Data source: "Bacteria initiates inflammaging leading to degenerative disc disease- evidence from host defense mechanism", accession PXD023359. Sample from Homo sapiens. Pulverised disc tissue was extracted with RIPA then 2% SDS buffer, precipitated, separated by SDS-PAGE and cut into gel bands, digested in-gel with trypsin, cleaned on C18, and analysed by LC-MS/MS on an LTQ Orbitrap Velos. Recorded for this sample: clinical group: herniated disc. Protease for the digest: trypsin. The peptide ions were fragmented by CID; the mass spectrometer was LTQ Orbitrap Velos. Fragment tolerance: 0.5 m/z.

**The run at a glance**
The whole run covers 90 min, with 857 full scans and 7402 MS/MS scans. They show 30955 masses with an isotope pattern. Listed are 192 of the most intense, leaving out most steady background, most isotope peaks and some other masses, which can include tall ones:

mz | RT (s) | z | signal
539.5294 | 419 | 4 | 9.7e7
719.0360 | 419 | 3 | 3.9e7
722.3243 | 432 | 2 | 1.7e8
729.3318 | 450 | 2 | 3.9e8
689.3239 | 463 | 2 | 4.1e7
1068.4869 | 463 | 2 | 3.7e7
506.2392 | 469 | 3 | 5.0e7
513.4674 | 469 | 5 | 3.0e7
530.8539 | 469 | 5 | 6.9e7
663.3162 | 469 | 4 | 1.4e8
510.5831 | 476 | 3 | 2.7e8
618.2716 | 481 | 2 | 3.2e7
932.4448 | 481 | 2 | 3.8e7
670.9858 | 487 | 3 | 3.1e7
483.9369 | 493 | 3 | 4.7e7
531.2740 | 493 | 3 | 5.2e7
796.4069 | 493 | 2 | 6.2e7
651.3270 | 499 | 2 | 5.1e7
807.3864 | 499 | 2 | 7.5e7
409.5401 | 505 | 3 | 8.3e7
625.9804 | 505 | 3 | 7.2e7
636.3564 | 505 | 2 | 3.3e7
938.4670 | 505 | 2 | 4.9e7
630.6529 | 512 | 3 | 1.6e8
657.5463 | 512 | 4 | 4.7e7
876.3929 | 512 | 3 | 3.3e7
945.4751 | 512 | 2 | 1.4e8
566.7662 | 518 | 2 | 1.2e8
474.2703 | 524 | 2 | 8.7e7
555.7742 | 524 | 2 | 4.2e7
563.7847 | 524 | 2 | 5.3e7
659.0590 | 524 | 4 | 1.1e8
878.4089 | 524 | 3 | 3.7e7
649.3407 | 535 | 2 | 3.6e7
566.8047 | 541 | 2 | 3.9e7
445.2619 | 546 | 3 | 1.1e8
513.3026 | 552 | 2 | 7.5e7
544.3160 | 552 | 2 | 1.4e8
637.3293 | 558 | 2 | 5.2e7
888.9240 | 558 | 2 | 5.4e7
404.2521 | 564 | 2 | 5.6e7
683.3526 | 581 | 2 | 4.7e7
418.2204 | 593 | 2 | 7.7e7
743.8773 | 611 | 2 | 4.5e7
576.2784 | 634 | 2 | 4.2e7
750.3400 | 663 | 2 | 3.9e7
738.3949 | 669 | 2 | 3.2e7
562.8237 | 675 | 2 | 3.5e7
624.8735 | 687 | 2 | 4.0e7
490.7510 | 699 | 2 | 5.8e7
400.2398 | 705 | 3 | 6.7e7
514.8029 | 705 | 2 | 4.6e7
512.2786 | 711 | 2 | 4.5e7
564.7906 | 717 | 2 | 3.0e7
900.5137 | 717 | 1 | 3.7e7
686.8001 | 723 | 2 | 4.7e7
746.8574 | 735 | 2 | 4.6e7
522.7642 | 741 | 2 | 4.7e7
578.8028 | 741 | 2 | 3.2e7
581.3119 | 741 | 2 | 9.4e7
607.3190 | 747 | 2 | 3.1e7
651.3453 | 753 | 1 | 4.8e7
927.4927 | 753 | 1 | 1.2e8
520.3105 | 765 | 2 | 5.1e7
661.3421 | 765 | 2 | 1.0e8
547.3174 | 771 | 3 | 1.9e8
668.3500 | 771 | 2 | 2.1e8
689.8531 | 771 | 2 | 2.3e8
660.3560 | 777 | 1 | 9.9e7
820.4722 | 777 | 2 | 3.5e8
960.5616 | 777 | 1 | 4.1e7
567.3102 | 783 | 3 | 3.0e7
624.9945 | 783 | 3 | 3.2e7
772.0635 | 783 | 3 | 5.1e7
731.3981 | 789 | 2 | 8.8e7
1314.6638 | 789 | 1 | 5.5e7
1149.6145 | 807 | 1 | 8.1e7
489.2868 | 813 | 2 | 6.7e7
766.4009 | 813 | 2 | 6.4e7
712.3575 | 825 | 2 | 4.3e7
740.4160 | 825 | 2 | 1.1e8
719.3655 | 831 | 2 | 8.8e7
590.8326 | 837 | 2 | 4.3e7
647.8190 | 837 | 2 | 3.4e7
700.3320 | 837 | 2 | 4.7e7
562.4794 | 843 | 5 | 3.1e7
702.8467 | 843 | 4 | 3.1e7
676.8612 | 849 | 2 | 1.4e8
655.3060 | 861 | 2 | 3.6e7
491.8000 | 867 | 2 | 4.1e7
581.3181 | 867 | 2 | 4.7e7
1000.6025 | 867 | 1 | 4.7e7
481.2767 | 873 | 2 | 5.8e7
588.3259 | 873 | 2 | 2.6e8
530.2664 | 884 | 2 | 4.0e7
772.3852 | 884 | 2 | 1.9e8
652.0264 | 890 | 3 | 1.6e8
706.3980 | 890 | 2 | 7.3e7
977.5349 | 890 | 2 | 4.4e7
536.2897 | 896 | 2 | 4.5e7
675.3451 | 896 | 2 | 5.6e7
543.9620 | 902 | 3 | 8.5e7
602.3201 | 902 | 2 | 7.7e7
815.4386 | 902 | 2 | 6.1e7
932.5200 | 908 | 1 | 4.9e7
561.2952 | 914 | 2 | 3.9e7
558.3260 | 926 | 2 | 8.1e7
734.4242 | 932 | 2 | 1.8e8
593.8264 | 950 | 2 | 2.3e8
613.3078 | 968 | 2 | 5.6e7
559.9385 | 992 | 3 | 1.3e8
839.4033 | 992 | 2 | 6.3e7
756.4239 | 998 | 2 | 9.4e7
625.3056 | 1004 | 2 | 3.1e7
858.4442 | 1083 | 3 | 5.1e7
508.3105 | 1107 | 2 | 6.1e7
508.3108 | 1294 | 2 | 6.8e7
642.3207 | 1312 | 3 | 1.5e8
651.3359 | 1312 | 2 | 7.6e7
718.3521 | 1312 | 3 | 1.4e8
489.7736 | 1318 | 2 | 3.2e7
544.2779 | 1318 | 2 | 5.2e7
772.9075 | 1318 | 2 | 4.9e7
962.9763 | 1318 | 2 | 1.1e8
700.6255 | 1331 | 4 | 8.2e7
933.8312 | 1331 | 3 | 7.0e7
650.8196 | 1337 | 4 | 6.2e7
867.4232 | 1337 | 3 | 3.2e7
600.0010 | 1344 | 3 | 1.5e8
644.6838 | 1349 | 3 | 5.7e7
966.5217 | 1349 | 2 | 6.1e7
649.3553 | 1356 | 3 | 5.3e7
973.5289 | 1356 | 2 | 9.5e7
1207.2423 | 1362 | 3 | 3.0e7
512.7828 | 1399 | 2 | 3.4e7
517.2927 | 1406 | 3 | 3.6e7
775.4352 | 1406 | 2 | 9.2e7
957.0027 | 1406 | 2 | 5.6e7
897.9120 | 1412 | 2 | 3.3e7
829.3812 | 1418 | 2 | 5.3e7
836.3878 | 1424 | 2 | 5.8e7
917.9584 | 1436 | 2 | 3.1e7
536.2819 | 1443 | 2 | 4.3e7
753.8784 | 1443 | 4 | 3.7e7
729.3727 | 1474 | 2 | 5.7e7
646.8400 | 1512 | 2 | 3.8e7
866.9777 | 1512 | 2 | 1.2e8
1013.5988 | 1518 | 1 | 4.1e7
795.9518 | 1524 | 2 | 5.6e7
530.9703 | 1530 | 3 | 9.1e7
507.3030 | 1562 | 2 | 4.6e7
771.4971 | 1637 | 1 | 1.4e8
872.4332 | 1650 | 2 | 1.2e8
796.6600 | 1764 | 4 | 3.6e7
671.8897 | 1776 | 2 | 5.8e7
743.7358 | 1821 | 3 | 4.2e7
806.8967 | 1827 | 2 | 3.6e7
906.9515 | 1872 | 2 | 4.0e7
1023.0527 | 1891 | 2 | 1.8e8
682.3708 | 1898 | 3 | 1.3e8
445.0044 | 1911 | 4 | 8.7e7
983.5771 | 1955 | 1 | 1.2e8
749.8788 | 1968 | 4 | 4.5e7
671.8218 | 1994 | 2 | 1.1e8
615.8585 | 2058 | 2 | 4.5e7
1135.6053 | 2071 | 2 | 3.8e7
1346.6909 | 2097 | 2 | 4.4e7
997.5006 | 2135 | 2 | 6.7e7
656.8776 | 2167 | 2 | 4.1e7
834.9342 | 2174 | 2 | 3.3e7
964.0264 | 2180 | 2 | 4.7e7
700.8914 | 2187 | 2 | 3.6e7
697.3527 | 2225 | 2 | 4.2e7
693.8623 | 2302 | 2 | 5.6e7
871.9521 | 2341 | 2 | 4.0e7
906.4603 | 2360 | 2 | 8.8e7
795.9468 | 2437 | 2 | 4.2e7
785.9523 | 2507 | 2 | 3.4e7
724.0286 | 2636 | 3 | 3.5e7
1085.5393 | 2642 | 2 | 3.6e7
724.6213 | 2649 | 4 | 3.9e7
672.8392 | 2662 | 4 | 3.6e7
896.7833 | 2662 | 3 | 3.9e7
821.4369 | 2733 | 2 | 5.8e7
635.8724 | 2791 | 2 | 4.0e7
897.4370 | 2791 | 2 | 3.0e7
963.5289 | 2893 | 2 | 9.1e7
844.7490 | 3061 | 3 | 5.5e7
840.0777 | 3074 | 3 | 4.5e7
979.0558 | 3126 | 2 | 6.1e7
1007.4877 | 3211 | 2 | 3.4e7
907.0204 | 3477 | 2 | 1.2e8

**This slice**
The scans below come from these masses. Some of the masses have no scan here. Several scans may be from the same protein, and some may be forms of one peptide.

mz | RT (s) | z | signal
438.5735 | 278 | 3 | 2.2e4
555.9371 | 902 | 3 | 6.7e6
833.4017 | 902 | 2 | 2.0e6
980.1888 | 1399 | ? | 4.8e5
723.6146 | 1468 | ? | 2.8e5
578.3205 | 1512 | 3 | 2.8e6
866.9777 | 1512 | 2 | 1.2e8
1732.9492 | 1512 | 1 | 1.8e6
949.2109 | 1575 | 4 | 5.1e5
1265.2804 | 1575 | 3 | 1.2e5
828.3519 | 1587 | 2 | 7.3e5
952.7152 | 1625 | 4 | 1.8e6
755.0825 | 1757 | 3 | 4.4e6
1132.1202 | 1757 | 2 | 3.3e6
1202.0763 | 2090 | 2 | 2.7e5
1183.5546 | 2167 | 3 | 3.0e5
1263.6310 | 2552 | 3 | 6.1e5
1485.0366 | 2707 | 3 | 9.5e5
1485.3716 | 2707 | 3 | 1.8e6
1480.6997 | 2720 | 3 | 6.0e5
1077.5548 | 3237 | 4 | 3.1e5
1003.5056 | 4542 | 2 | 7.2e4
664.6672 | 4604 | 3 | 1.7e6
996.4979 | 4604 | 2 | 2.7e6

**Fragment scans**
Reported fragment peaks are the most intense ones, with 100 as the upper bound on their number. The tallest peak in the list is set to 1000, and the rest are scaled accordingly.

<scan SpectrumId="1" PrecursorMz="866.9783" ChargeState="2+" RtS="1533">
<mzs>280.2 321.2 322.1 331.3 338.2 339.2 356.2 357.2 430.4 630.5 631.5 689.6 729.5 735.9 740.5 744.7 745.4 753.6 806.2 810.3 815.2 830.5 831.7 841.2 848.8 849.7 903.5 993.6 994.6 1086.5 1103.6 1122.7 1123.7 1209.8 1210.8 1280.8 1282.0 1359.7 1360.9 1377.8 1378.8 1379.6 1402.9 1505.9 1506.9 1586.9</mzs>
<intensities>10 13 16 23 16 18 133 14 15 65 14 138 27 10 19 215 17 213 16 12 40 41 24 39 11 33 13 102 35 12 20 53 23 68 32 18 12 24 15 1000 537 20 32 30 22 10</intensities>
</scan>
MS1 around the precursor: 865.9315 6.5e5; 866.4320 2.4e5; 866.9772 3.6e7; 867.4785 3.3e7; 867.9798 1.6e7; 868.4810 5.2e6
First choice: NLQPASEYTVSLVAIK
Assignment confidence: confident, 99%
Alternatives: none
From: Fibronectin (FN1, P02751)
Matched peaks: 1377.8 [y13+], 1378.8 [y13+ isotope], 744.7 [y14-H2O++], 753.6 [y14++], 689.6 [y13++], 356.2 [b3+], 993.6 [y9+], 1209.8 [y11+], 630.5 [y6+], 1122.7 [y10+], 830.5 [y8+], 994.6 [y9+ isotope], 1402.9 [b13+], 1210.8 [y11+ isotope], 1505.9 [y14+], 729.5 [y7+], 1359.7 [y13-H2O+], 831.7 [y8+ isotope], 1123.7 [y10+ isotope], 331.3 [y3+], 1506.9 [y14+ isotope], 1103.6 [b10+], 339.2 [b3-NH3+], 338.2 [b3-H2O+], 430.4 [y4+], 357.2 [b3+ isotope], 631.5 [y6+ isotope], 903.5 [b8+], 1086.5 [b10-NH3+], 1586.9 [b15+]

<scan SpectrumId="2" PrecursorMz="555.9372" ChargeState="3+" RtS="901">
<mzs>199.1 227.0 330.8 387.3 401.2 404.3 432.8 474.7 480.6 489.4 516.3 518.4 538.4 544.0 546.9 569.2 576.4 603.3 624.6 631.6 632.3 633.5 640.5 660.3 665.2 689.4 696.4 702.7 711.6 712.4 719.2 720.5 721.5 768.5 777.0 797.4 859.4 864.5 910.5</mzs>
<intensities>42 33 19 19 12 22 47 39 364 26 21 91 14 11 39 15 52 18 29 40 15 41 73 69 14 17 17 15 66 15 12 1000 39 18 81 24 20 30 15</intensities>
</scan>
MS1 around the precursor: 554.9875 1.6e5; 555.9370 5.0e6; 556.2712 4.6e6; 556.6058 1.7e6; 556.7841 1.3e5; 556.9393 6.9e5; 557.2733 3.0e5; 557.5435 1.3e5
First choice: LLC[+71.0371]QC[+57.0215]LGFGSGHFR
Assignment confidence: fairly confident, 90%
Alternatives: none
From: Fibronectin (FN1, P02751)
Matched peaks: 720.5 [y12++], 480.6 [y12+++], 518.4 [y13+++], 777.0 [y13++], 660.3 [y6+], 432.8 [y8++], 633.5 [y11++], 864.5 [y8+], 489.4 [y9++], 404.3 [y7++], 516.3 [y4+], 859.4 [b7+], 689.4 [b5+]

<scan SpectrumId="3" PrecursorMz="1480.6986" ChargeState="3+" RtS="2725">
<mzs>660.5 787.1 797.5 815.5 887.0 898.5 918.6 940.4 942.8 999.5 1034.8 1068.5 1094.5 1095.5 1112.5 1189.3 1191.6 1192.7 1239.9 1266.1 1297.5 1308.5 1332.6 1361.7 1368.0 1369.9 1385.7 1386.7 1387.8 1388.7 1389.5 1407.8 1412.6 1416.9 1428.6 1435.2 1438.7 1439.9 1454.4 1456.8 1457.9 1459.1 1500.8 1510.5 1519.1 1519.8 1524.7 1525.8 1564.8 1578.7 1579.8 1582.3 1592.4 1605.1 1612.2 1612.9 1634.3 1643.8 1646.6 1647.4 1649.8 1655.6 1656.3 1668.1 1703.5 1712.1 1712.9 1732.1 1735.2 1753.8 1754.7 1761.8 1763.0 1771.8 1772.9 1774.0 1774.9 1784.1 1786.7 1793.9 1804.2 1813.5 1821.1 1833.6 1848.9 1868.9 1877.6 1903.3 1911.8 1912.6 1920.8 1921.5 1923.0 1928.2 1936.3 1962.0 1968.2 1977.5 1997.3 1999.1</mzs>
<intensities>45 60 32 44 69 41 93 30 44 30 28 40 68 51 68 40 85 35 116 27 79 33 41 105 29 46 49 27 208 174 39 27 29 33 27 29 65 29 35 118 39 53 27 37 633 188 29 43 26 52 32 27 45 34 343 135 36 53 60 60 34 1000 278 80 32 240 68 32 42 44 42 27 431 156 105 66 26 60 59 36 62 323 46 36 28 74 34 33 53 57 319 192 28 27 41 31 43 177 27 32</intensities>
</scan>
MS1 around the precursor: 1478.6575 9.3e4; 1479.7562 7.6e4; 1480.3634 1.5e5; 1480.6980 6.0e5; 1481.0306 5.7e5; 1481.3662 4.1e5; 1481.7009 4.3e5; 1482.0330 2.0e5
First choice: TGQEALSQTTISWAPFQ[+0.9840]DTSEYIISC[+57.0215]HPVGTDEEPLQFR
Assignment confidence: tentative, 55%
Alternatives: none
From: Fibronectin (FN1, P02751), if the peptide is right
Matched peaks: 1655.6 [y28++], 1519.1 [y26++], 1763.0 [y30++], 1612.2 [y27++], 1813.5 [y31++], 1920.8 [y33++], 1712.1 [y29++], 1387.8 [y12+], 1977.5 [y34++], 1388.7 [y12+ isotope], 1771.8 [y15+], 1456.8 [b14-H2O+], 1239.9 [y21++], 1361.7 [y23++], 1772.9 [y15+ isotope], 918.6 [y7+], 1191.6 [y10+], 660.5 [y5+], 815.5 [b8+], 898.5 [b9-H2O+], 1189.3 [y20++], 1457.9 [b14-H2O+ isotope], 1192.7 [y10+ isotope], 1877.6 [y32++], 797.5 [b8-H2O+], 1524.7 [y13+], 1435.2 [y24++]

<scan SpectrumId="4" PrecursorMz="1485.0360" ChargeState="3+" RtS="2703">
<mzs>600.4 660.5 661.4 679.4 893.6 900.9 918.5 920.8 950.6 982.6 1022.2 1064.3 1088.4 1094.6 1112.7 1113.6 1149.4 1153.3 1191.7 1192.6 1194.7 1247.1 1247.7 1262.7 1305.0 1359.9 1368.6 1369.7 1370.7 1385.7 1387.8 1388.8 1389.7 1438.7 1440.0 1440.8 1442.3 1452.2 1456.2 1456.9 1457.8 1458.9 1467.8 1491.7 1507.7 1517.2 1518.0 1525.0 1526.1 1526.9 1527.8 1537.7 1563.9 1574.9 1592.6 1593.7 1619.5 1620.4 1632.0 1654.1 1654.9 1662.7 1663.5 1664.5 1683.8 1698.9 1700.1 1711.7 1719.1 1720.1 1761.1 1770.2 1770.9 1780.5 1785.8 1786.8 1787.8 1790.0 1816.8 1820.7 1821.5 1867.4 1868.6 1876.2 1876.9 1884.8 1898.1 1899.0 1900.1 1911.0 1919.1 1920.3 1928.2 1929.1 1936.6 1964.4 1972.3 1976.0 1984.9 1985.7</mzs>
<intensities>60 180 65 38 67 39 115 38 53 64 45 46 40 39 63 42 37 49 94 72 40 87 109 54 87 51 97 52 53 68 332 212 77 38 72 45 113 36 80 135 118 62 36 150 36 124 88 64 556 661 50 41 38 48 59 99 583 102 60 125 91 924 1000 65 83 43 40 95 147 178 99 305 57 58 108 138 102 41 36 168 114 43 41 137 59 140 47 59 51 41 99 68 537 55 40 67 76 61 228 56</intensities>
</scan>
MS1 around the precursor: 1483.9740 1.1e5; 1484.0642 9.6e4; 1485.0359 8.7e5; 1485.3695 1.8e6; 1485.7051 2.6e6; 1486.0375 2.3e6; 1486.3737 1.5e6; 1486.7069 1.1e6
First choice: TGQEALSQTTISWAPFQDTSEYIISC[+71.0371]HPVGTDEEPLQFR
Assignment confidence: tentative, 40%
Alternatives: none
From: Fibronectin (FN1, P02751), if the peptide is right
Matched peaks: 1662.7 [y28++], 1526.1 [y26++], 1387.8 [y12+], 1388.8 [y12+ isotope], 660.5 [y5+], 1719.1 [y29++ or b16+], 1786.8 [y15+ isotope], 918.5 [y7+], 1785.8 [y15+], 1368.6 [y23++], 1191.7 [y10+], 1247.1 [y21++], 1192.6 [y10+ isotope], 1385.7 [b13-H2O+], 661.4 [y5+ isotope], 1112.7 [b11-H2O+], 600.4 [b6+], 1632.0 [b29++], 1370.7 [y12-NH3+], 1698.9 [y14+], 1700.1 [y14+ isotope]

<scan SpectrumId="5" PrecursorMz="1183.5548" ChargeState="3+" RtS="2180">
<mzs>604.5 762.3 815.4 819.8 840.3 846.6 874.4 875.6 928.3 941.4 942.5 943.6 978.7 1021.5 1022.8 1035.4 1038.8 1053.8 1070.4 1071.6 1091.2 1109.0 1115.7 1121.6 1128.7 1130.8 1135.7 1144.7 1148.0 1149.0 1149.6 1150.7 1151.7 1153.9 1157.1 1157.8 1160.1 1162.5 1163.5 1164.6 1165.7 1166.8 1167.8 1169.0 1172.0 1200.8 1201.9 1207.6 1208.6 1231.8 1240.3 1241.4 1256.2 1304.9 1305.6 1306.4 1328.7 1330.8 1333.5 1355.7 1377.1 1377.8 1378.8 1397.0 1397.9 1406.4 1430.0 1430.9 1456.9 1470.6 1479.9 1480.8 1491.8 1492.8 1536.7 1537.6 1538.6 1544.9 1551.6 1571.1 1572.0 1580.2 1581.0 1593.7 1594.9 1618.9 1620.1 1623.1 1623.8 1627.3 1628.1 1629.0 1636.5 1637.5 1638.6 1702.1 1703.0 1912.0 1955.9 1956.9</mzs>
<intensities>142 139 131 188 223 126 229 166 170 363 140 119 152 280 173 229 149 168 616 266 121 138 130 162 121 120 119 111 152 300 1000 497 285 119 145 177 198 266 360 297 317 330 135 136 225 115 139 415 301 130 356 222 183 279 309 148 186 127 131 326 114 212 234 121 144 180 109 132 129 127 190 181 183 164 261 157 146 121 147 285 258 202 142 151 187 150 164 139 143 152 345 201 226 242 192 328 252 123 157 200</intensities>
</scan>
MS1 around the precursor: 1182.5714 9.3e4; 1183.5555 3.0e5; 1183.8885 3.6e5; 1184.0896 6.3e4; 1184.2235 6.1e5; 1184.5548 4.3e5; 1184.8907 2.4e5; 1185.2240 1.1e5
First choice: FRC[+57.0215]PEALFQPSFLGMESC[+71.0371]GIHETTFNSIMK
Assignment confidence: fairly confident, 85%
Alternatives: none
From: Actin, cytoplasmic 2 (ACTG1, P63261) (or a close relative)
Matched peaks: 1149.6 [b9+], 1070.4 [y9+], 1150.7 [b9+ isotope], 1207.6 [y10+], 941.4 [y8+], 1240.3 [b21++], 1702.1 [b29++], 1305.6 [a11+], 1208.6 [y10+ isotope], 1021.5 [b8+], 1304.9 [b22++], 1071.6 [y9+ isotope], 1536.7 [b26++], 874.4 [b7+], 1636.5 [b28++], 1172.0 [b20++], 840.3 [y7+], 1580.2 [b27++], 1956.9 [y17+ isotope], 819.8 [y14++], 1594.9 [b13+ isotope], 875.6 [b7+ isotope], 1121.6 [a9+], 1955.9 [y17+], 978.7 [y17++], 1627.3 [b28-H2O++], 1593.7 [b13+], 1551.6 [y13+], 942.5 [y8+ isotope], 1109.0 [y19++], 1333.5 [b11+], 1200.8 [y21++]

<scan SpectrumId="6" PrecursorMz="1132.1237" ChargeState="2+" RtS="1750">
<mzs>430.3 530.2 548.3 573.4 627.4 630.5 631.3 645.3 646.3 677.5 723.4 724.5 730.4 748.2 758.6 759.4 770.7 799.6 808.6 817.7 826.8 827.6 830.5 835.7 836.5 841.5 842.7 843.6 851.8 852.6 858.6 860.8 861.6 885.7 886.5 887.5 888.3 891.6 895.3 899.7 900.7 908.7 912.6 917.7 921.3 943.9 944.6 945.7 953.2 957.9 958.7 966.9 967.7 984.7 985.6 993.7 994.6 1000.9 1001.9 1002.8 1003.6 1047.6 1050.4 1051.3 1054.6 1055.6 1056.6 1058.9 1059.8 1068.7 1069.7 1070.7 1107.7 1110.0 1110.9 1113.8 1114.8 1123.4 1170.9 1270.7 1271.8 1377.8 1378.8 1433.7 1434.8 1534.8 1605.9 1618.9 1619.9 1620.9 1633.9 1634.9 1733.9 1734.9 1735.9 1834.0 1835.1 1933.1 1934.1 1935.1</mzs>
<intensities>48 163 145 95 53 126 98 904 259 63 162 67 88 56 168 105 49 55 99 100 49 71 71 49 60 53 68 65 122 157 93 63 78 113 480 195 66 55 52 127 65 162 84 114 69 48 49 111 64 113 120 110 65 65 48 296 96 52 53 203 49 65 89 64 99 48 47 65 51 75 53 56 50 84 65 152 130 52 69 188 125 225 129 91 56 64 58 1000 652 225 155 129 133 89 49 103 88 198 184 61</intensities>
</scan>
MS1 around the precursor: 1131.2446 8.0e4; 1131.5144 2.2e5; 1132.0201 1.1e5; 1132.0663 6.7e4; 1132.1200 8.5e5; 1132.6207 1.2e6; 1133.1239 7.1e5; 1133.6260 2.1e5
Compared with scan 1, this peptide measures about 530.29 Da heavier. Shared peaks include scan 1's y4+, y6+, y8+ and y13+. Shifted by that mass: scan 1's b3+ to 886.5 (b7+ here), b8+ to 1433.7 (b12+ here), b10+ to 1633.9 (b14+ here), b13+ to 1933.1 (b17+ here).
First choice: YPLRN[+0.9840]LQPASEYTVSLVAIK
Assignment confidence: confident, 98%
Alternatives: none
From: Fibronectin (FN1, P02751)
Matched peaks: 1618.9 [y15+], 645.3 [b5+], 1619.9 [y15+ isotope], 886.5 [b7+], 646.3 [b5+ isotope], 1377.8 [y13+], 1933.1 [b17+], 887.5 [b7+ isotope], 1270.7 [b11+], 1934.1 [b17+ isotope], 758.6 [b6+], 530.2 [b4+], 1633.9 [b14+], 1733.9 [y16+], 1378.8 [y13+ isotope], 1634.9 [b14+ isotope], 630.5 [y6+], 1271.8 [b11+ isotope], 917.7 [b16++], 945.7 [y17++], 759.4 [b6+ isotope], 1834.0 [b16+], 817.7 [b14++], 1054.6 [b9+], 858.6 [a7+ or y16-H2O++], 1433.7 [b12+], 1734.9 [y16+ isotope], 1835.1 [b16+ isotope], 730.4 [a6+], 830.5 [y8+], 1534.8 [b13+], 1605.9 [a14+], 1434.8 [b12+ isotope], 627.4 [b5-H2O+], 430.3 [y4+], 1055.6 [b9+ isotope]

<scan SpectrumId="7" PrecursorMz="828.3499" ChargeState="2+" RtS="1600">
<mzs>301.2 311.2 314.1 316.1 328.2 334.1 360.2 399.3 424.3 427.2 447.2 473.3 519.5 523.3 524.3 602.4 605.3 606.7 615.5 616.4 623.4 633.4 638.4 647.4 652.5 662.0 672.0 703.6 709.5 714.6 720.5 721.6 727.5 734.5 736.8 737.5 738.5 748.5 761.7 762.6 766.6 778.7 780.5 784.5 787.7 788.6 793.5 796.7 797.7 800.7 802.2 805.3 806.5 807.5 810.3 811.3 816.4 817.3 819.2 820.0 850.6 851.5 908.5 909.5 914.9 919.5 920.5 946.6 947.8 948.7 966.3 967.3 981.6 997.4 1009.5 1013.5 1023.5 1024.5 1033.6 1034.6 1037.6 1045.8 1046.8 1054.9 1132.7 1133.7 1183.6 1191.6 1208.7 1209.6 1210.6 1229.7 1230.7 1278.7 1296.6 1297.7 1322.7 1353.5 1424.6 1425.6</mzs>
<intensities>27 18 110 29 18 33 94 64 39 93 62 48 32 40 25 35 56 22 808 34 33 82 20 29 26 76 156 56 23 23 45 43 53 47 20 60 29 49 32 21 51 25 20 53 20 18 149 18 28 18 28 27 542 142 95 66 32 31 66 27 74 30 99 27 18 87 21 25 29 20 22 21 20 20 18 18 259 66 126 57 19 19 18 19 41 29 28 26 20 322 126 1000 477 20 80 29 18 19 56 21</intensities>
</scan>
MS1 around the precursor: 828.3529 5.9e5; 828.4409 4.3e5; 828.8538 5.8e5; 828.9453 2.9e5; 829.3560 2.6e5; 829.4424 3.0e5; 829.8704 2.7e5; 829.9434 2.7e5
First choice: DSMIWDC[+57.0215]TC[+71.0371]IGAGR
Assignment confidence: fairly confident, 90%
Alternatives: none
From: Fibronectin (FN1, P02751)
Matched peaks: 1209.6 [y10+], 1023.5 [y9+], 1210.6 [y10+ isotope], 908.5 [y8+], 360.2 [y4+], 633.4 [b5+], 1296.6 [b10+], 1024.5 [y9+ isotope], 447.2 [b4+], 1424.6 [b12+], 727.5 [y12++], 473.3 [y5+], 334.1 [b3+], 647.4 [y6+], 316.1 [b3-H2O+], 1297.7 [b10+ isotope], 1183.6 [b9+], 909.5 [y8+ isotope], 1191.6 [y10-H2O+], 1425.6 [b12+ isotope]

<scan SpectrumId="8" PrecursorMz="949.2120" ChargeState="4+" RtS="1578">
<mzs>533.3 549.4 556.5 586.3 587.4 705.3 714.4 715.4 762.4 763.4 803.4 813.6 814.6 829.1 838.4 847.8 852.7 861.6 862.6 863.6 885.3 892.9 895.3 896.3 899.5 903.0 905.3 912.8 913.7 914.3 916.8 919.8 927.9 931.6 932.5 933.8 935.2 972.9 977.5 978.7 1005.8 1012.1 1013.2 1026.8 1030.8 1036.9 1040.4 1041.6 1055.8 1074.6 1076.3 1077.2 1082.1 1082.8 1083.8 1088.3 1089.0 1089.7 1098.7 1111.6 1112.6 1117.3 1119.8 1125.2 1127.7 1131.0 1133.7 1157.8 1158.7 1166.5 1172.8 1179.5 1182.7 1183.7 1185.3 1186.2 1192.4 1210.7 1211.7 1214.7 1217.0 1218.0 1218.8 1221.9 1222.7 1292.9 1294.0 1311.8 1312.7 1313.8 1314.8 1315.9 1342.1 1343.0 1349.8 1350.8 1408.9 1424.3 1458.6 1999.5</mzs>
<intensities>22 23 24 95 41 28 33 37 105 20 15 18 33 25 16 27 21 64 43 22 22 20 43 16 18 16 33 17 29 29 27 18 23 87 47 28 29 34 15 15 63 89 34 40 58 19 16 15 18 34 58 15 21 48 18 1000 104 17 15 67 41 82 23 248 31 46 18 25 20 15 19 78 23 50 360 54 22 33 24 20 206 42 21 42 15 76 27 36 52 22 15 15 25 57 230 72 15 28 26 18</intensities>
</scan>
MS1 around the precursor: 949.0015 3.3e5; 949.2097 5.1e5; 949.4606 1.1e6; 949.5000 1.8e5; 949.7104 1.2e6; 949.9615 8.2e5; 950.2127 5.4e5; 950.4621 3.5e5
First choice: AAVYQPQPHPQPPPYGHC[+57.0215]VTDSGVVYSVGMQWLK
Assignment confidence: confident, 99%
Alternatives: none
From: Fibronectin (FN1, P02751)
Matched peaks: 1088.3 [y29+++], 1185.3 [y31+++], 1349.8 [y12-NH3+], 1217.0 [b33+++], 762.4 [y6+], 931.6 [y8-NH3+], 1117.3 [b31+++], 1350.8 [y12-NH3+ isotope], 1111.6 [y9+], 861.6 [y7+], 932.5 [y8-NH3+ isotope], 862.6 [y7+ isotope], 1112.6 [y9+ isotope], 1210.7 [y10+], 705.3 [y5+], 1342.1 [b25++], 1211.7 [y10+ isotope], 533.3 [b5+], 763.4 [y6+ isotope], 1214.7 [b22++]

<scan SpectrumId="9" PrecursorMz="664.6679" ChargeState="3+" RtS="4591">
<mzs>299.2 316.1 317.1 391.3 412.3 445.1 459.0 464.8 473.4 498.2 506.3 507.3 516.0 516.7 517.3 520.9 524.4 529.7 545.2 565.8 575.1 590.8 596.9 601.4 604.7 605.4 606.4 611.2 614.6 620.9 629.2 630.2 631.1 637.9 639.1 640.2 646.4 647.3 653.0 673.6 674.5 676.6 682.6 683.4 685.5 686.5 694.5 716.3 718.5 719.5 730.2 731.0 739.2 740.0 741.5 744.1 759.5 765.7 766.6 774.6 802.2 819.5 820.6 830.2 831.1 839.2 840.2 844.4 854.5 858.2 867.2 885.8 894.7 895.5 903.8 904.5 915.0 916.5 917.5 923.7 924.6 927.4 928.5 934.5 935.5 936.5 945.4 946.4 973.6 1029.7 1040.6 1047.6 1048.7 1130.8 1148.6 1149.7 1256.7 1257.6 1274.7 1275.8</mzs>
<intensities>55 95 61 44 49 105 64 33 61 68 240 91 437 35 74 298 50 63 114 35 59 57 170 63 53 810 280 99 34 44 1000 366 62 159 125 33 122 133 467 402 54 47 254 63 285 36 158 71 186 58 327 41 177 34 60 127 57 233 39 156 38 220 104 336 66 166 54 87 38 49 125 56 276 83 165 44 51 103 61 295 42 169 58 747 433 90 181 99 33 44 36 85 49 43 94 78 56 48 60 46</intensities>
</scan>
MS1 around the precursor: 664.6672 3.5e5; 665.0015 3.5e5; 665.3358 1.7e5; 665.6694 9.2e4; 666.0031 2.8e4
First choice: DAEEAISQTIDTIVDMIK
Assignment confidence: confident, 99%
Alternatives: none
From: Collagen alpha-1(VI) chain (COL6A1, P12109)
Matched peaks: 629.2 [b6+ or b12-H2O++], 605.4 [y5+], 934.5 [y8+], 935.5 [y8+ isotope], 673.6 [y12-H2O++], 830.2 [y15-H2O++], 730.2 [y13-H2O++], 520.9 [b10-H2O++], 923.7 [b17++], 685.5 [b13-H2O++], 606.4 [y5+ isotope], 682.6 [y12++], 506.3 [y4+], 819.5 [y7+], 718.5 [y6+], 945.4 [b9+], 739.2 [y13++], 927.4 [b9-H2O+], 839.2 [y15++], 903.8 [y16++], 637.9 [b12++], 694.5 [b13++], 774.6 [y14++], 744.1 [b14++], 867.2 [b16++], 445.1 [b4+], 820.6 [y7+ isotope], 916.5 [y8-H2O+], 946.4 [b9+ isotope], 611.2 [b6-H2O+], 316.1 [b3+], 1148.6 [y10+], 507.3 [y4+ isotope], 844.4 [b8+], 1047.6 [y9+], 1149.7 [y10+ isotope], 716.3 [b7+], 498.2 [b5-H2O+], 1274.7 [b12+], 719.5 [y6+ isotope], 928.5 [b9-H2O+ isotope], 524.4 [y9++], 1048.7 [y9+ isotope], 1275.8 [b12+ isotope], 391.3 [y3+]

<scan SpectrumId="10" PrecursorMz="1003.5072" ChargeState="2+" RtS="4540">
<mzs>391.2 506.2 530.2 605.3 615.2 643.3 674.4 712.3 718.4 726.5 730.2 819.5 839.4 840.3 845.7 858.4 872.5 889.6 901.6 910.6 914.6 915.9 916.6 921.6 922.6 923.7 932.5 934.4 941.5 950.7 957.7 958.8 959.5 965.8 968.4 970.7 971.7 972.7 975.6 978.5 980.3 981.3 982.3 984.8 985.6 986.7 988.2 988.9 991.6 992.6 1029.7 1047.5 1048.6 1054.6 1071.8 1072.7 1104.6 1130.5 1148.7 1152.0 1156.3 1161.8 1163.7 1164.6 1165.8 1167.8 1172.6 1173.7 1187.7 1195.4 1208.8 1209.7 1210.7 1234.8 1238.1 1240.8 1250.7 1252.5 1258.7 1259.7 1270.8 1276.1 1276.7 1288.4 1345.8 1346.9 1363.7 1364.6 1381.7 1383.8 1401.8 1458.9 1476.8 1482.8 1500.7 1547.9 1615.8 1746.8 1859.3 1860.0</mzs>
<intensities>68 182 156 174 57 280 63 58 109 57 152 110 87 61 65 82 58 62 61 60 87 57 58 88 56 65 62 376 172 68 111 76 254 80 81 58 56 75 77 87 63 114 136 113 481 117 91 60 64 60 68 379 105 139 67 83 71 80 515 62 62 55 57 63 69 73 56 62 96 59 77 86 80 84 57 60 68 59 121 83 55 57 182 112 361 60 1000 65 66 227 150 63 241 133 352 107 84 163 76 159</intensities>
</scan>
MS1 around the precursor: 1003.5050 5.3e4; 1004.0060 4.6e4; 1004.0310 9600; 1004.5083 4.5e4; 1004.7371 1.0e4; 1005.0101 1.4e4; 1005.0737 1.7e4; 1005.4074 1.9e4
First choice: no peptide assigned

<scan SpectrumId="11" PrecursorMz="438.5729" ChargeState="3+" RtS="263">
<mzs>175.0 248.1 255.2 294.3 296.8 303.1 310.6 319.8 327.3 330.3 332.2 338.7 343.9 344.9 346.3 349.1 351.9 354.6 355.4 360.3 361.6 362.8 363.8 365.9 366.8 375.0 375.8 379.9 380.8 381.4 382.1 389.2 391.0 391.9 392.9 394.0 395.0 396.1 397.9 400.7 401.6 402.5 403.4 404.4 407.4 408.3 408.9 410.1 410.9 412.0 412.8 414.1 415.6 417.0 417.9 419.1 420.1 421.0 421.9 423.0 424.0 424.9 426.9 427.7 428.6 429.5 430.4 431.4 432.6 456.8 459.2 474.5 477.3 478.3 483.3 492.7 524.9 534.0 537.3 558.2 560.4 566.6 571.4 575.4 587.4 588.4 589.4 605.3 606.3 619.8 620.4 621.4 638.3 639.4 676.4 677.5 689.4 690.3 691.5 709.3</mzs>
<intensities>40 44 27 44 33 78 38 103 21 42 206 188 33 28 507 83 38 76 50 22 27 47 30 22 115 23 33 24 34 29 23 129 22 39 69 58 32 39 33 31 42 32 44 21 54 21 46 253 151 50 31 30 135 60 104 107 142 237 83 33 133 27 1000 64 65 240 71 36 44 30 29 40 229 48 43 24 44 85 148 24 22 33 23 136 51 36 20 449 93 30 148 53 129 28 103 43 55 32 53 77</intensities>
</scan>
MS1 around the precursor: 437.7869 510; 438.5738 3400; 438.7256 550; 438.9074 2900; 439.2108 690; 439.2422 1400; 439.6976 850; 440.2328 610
First choice: ES[-18.0106]KPLTAQQTTK
Assignment confidence: leaning, 65%
Alternatives: ESKPLT[-18.0106]AQQTTK (doubtful, 15%); E[-18.0106]SKPLTAQQTTK (doubtful, 5%)
The site of the modification is ambiguous.
From: Fibronectin (FN1, P02751)
Matched peaks, assuming the first: 346.3 [b7-H2O++], 605.3 [y5+], 477.3 [y4+], 332.2 [y3-NH3+], 338.7 [y6++], 537.3 [b5+], 575.4 [b11-H2O++], 389.2 [y7++], 638.3 [b6+], 419.1 [b8++], 319.8 [b6++], 676.4 [y6+], 606.3 [y5+ isotope], 534.0 [b10++], 349.1 [y3+], 709.3 [b7+], 478.3 [y4+ isotope], 677.5 [y6+ isotope], 639.4 [b6+ isotope], 327.3 [b3+]

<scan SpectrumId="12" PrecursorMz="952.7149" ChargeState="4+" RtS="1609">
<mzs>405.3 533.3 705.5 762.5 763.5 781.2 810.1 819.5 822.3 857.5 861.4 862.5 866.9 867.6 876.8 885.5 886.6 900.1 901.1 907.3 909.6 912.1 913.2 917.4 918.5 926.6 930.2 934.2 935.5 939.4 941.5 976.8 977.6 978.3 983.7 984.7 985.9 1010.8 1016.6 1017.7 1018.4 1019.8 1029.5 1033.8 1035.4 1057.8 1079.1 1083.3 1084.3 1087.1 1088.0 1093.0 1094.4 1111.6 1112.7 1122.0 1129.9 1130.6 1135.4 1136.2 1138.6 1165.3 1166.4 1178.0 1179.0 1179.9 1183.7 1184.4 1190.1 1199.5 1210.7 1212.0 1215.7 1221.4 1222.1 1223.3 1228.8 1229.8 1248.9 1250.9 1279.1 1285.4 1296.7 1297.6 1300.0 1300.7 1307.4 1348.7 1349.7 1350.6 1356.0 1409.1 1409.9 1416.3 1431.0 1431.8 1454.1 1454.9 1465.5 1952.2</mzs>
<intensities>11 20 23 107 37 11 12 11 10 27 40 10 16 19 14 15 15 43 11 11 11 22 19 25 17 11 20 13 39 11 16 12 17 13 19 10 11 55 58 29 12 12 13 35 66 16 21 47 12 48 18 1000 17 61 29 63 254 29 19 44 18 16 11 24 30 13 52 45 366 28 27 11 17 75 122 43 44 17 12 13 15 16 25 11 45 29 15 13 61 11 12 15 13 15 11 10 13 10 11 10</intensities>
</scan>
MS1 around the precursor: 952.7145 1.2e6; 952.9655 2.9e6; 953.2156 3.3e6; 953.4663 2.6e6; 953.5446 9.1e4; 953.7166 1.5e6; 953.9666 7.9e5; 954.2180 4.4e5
First choice: not identified

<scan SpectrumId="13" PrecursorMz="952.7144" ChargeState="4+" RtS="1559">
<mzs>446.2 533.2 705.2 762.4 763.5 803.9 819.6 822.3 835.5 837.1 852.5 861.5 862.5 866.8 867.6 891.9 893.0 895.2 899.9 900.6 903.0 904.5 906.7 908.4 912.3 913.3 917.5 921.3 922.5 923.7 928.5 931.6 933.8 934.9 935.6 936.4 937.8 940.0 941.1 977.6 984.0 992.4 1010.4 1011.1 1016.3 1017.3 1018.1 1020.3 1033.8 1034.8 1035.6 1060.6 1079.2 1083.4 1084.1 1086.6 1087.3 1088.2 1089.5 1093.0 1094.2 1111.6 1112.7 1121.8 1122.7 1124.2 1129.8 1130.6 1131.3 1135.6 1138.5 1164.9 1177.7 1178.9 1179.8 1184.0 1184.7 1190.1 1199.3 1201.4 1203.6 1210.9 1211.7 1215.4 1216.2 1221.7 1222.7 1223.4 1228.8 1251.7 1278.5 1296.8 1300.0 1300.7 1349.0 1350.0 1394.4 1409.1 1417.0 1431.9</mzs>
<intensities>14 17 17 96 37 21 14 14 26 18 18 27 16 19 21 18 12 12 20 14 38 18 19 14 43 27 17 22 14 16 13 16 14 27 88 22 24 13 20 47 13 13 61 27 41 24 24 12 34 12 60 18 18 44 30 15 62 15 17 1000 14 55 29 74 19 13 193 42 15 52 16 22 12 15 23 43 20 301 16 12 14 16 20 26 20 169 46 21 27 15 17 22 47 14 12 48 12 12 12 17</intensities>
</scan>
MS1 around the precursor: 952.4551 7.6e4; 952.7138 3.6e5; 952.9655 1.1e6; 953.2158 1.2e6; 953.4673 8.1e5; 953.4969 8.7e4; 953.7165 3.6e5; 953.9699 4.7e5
First choice: not identified

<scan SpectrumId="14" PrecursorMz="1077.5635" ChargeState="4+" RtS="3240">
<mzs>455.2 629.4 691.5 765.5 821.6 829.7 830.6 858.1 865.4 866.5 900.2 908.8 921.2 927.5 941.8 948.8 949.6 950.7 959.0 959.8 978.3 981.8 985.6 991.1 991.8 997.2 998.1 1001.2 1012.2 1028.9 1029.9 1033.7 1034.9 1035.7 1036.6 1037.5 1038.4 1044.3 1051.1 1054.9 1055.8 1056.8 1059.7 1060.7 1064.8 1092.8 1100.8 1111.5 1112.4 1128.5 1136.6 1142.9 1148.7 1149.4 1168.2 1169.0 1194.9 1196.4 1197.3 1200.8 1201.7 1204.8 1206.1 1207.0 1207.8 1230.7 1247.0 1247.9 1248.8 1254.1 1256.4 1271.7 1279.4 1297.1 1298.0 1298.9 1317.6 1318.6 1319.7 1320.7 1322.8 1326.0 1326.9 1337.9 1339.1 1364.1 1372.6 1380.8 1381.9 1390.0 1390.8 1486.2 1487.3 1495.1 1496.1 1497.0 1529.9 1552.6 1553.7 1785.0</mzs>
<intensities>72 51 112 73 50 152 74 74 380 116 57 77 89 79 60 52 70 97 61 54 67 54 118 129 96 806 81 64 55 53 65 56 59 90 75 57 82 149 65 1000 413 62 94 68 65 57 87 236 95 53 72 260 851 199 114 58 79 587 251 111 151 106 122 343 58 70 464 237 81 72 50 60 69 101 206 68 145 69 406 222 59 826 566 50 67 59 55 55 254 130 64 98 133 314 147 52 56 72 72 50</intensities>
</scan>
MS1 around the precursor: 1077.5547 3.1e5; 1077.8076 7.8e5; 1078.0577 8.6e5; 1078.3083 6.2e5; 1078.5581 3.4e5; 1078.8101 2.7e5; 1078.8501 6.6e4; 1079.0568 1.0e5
First choice: not identified

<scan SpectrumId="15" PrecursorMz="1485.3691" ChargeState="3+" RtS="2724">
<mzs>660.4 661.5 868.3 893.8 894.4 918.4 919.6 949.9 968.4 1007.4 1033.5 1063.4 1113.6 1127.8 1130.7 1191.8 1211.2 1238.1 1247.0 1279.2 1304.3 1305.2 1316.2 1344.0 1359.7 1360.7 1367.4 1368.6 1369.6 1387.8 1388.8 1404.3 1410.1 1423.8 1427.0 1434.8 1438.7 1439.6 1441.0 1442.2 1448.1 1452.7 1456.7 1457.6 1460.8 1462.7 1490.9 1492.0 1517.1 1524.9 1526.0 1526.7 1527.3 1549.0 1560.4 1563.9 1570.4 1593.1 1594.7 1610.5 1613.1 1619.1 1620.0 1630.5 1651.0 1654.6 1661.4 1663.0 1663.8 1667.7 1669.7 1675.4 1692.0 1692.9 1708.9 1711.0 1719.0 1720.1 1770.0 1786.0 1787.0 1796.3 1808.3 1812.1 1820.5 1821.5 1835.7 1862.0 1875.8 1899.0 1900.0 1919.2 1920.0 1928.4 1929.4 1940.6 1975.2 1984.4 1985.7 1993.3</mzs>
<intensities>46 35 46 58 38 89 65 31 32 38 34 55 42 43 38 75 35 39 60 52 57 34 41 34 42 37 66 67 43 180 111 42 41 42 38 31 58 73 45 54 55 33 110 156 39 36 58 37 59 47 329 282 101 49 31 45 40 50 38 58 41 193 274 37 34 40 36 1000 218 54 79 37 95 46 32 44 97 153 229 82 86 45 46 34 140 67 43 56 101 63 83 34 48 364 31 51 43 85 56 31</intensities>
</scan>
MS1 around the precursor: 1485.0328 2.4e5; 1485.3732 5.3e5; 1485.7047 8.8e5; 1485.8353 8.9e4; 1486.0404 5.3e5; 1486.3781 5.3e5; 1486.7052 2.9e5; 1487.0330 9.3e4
First choice: TGQEALSQTTISWAPFQ[+0.9840]DTSEYIISC[+57.0215]HPVGTDEEPLQ[+0.9840]STK
Assignment confidence: doubtful, 30%
Alternatives: none
From: a variant or close relative of Fibronectin (FN1, P02751), if the peptide is right
Matched peaks: 1663.0 [y29++], 1928.4 [y34++], 1526.0 [y27++], 1770.0 [y31++], 1619.1 [y28++], 1457.6 [b14-NH3+], 1820.5 [y32++], 1456.7 [b14-H2O+], 1875.8 [y33-NH3++ or y33-H2O++], 1527.3 [b27++], 1719.0 [b16+], 1787.0 [y16+ isotope], 1984.4 [y35++], 1900.0 [y17+ isotope], 1786.0 [y16+], 1368.6 [y24++], 1899.0 [y17+], 1490.9 [y26++], 1442.2 [y25++]

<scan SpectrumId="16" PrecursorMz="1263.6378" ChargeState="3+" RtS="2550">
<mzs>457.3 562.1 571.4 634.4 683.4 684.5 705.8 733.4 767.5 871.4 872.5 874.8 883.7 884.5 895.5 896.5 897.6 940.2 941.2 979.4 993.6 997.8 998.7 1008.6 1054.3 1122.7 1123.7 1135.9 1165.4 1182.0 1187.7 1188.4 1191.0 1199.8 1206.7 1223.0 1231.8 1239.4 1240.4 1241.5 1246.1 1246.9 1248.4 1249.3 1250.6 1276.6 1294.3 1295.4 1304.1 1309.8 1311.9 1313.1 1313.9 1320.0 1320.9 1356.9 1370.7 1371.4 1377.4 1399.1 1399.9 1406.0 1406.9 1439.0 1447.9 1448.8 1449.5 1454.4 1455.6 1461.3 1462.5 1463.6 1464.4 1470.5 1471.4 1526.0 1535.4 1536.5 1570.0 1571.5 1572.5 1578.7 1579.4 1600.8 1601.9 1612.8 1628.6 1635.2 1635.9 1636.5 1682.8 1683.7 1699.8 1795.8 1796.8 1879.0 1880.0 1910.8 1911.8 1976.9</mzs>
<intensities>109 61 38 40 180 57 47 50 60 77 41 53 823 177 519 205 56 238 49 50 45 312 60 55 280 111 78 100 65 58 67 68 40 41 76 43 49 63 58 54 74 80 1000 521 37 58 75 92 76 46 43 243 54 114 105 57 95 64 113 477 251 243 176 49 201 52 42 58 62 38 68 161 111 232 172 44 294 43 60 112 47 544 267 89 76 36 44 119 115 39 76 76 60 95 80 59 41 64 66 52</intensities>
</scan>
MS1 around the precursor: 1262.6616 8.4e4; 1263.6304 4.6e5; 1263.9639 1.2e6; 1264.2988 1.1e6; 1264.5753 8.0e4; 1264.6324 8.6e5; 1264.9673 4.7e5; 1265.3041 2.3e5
First choice: VEYELSEEGD[+14.0157]EPQYLDLPSTATSVNIPDLLPGRK
Assignment confidence: doubtful, 35%
Alternatives: VEYELSEE[+14.0157]GDEPQYLDLPSTATSVNIPDLLPGRK (doubtful, 25%); VEYELSE[+14.0157]EGDEPQYLDLPSTATSVNIPDLLPGRK (doubtful, 15%); VEYELSEEGDE[+14.0157]PQYLDLPSTATSVNIPDLLPGRK (doubtful, 10%)
The site of the modification is ambiguous.
From: Fibronectin (FN1, P02751)
Matched peaks, assuming the first: 1248.4 [y23++], 883.7 [y17++], 1578.7 [y29++], 895.5 [y8+], 997.8 [y19++], 1054.3 [y20++], 1313.1 [y24++], 1406.0 [y26++], 940.2 [y18++], 1470.5 [y27++], 896.5 [y8+ isotope], 1447.9 [b26++], 683.4 [y6+], 1635.2 [y30++], 1377.4 [y25++], 1122.7 [y10+], 457.3 [y4+], 1135.9 [y21++], 1795.8 [b15+], 1796.8 [b15+ isotope], 1123.7 [y10+ isotope], 1682.8 [b14+], 1683.7 [b14+ isotope], 1911.8 [b16+ isotope], 1165.4 [b10+], 1910.8 [b16+], 1879.0 [y18+], 1276.6 [b11-H2O+], 684.5 [y6+ isotope], 1008.6 [y9+], 979.4 [b8+], 1199.8 [y22++], 1880.0 [y18+ isotope], 634.4 [b5+]

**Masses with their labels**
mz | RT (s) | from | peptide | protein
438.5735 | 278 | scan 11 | ES[-18.0106]KPLTAQQTTK (site uncertain) | FN1
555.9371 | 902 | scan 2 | LLC[+71.0371]QC[+57.0215]LGFGSGHFR | FN1
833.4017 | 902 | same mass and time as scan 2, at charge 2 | LLC[+71.0371]QC[+57.0215]LGFGSGHFR | FN1
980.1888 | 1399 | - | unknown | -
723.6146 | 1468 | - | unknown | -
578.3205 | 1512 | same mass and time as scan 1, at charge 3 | NLQPASEYTVSLVAIK | FN1
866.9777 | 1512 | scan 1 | NLQPASEYTVSLVAIK | FN1
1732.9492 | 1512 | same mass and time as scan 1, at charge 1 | NLQPASEYTVSLVAIK | FN1
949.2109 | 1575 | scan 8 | AAVYQPQPHPQPPPYGHC[+57.0215]VTDSGVVYSVGMQWLK | FN1
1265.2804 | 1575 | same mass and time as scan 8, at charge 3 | AAVYQPQPHPQPPPYGHC[+57.0215]VTDSGVVYSVGMQWLK | FN1
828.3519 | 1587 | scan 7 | DSMIWDC[+57.0215]TC[+71.0371]IGAGR | FN1
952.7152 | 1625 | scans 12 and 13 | unknown | -
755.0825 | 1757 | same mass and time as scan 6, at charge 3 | YPLRN[+0.9840]LQPASEYTVSLVAIK | FN1
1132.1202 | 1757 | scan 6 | YPLRN[+0.9840]LQPASEYTVSLVAIK | FN1
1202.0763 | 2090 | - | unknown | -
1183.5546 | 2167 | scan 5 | FRC[+57.0215]PEALFQPSFLGMESC[+71.0371]GIHETTFNSIMK | ACTG1 (or a close relative)
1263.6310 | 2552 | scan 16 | VEYELSEEGD[+14.0157]EPQYLDLPSTATSVNIPDLLPGRK (site uncertain) | FN1
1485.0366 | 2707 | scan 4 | TGQEALSQTTISWAPFQDTSEYIISC[+71.0371]HPVGTDEEPLQFR (only a guess) | FN1, if the peptide is right
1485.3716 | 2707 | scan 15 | TGQEALSQTTISWAPFQ[+0.9840]DTSEYIISC[+57.0215]HPVGTDEEPLQ[+0.9840]STK (only a guess) | a variant or close relative of FN1, if the peptide is right
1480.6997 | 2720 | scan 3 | TGQEALSQTTISWAPFQ[+0.9840]DTSEYIISC[+57.0215]HPVGTDEEPLQFR (uncertain) | FN1, if the peptide is right
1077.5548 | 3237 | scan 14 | unknown | -
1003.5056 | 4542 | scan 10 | unknown | -
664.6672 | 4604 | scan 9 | DAEEAISQTIDTIVDMIK | COL6A1
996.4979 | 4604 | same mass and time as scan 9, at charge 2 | DAEEAISQTIDTIVDMIK | COL6A1

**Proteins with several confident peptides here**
- Scans 1, 2, 6, 7, 8, 11 and 16: 7 peptides of Fibronectin (FN1, P02751). These scans cover residues 117-130, 291-324, 752-785, 985-996, 1051-1070 and 2322-2335 of its 2477 residues. Scans 3, 4 and 15 may belong here too.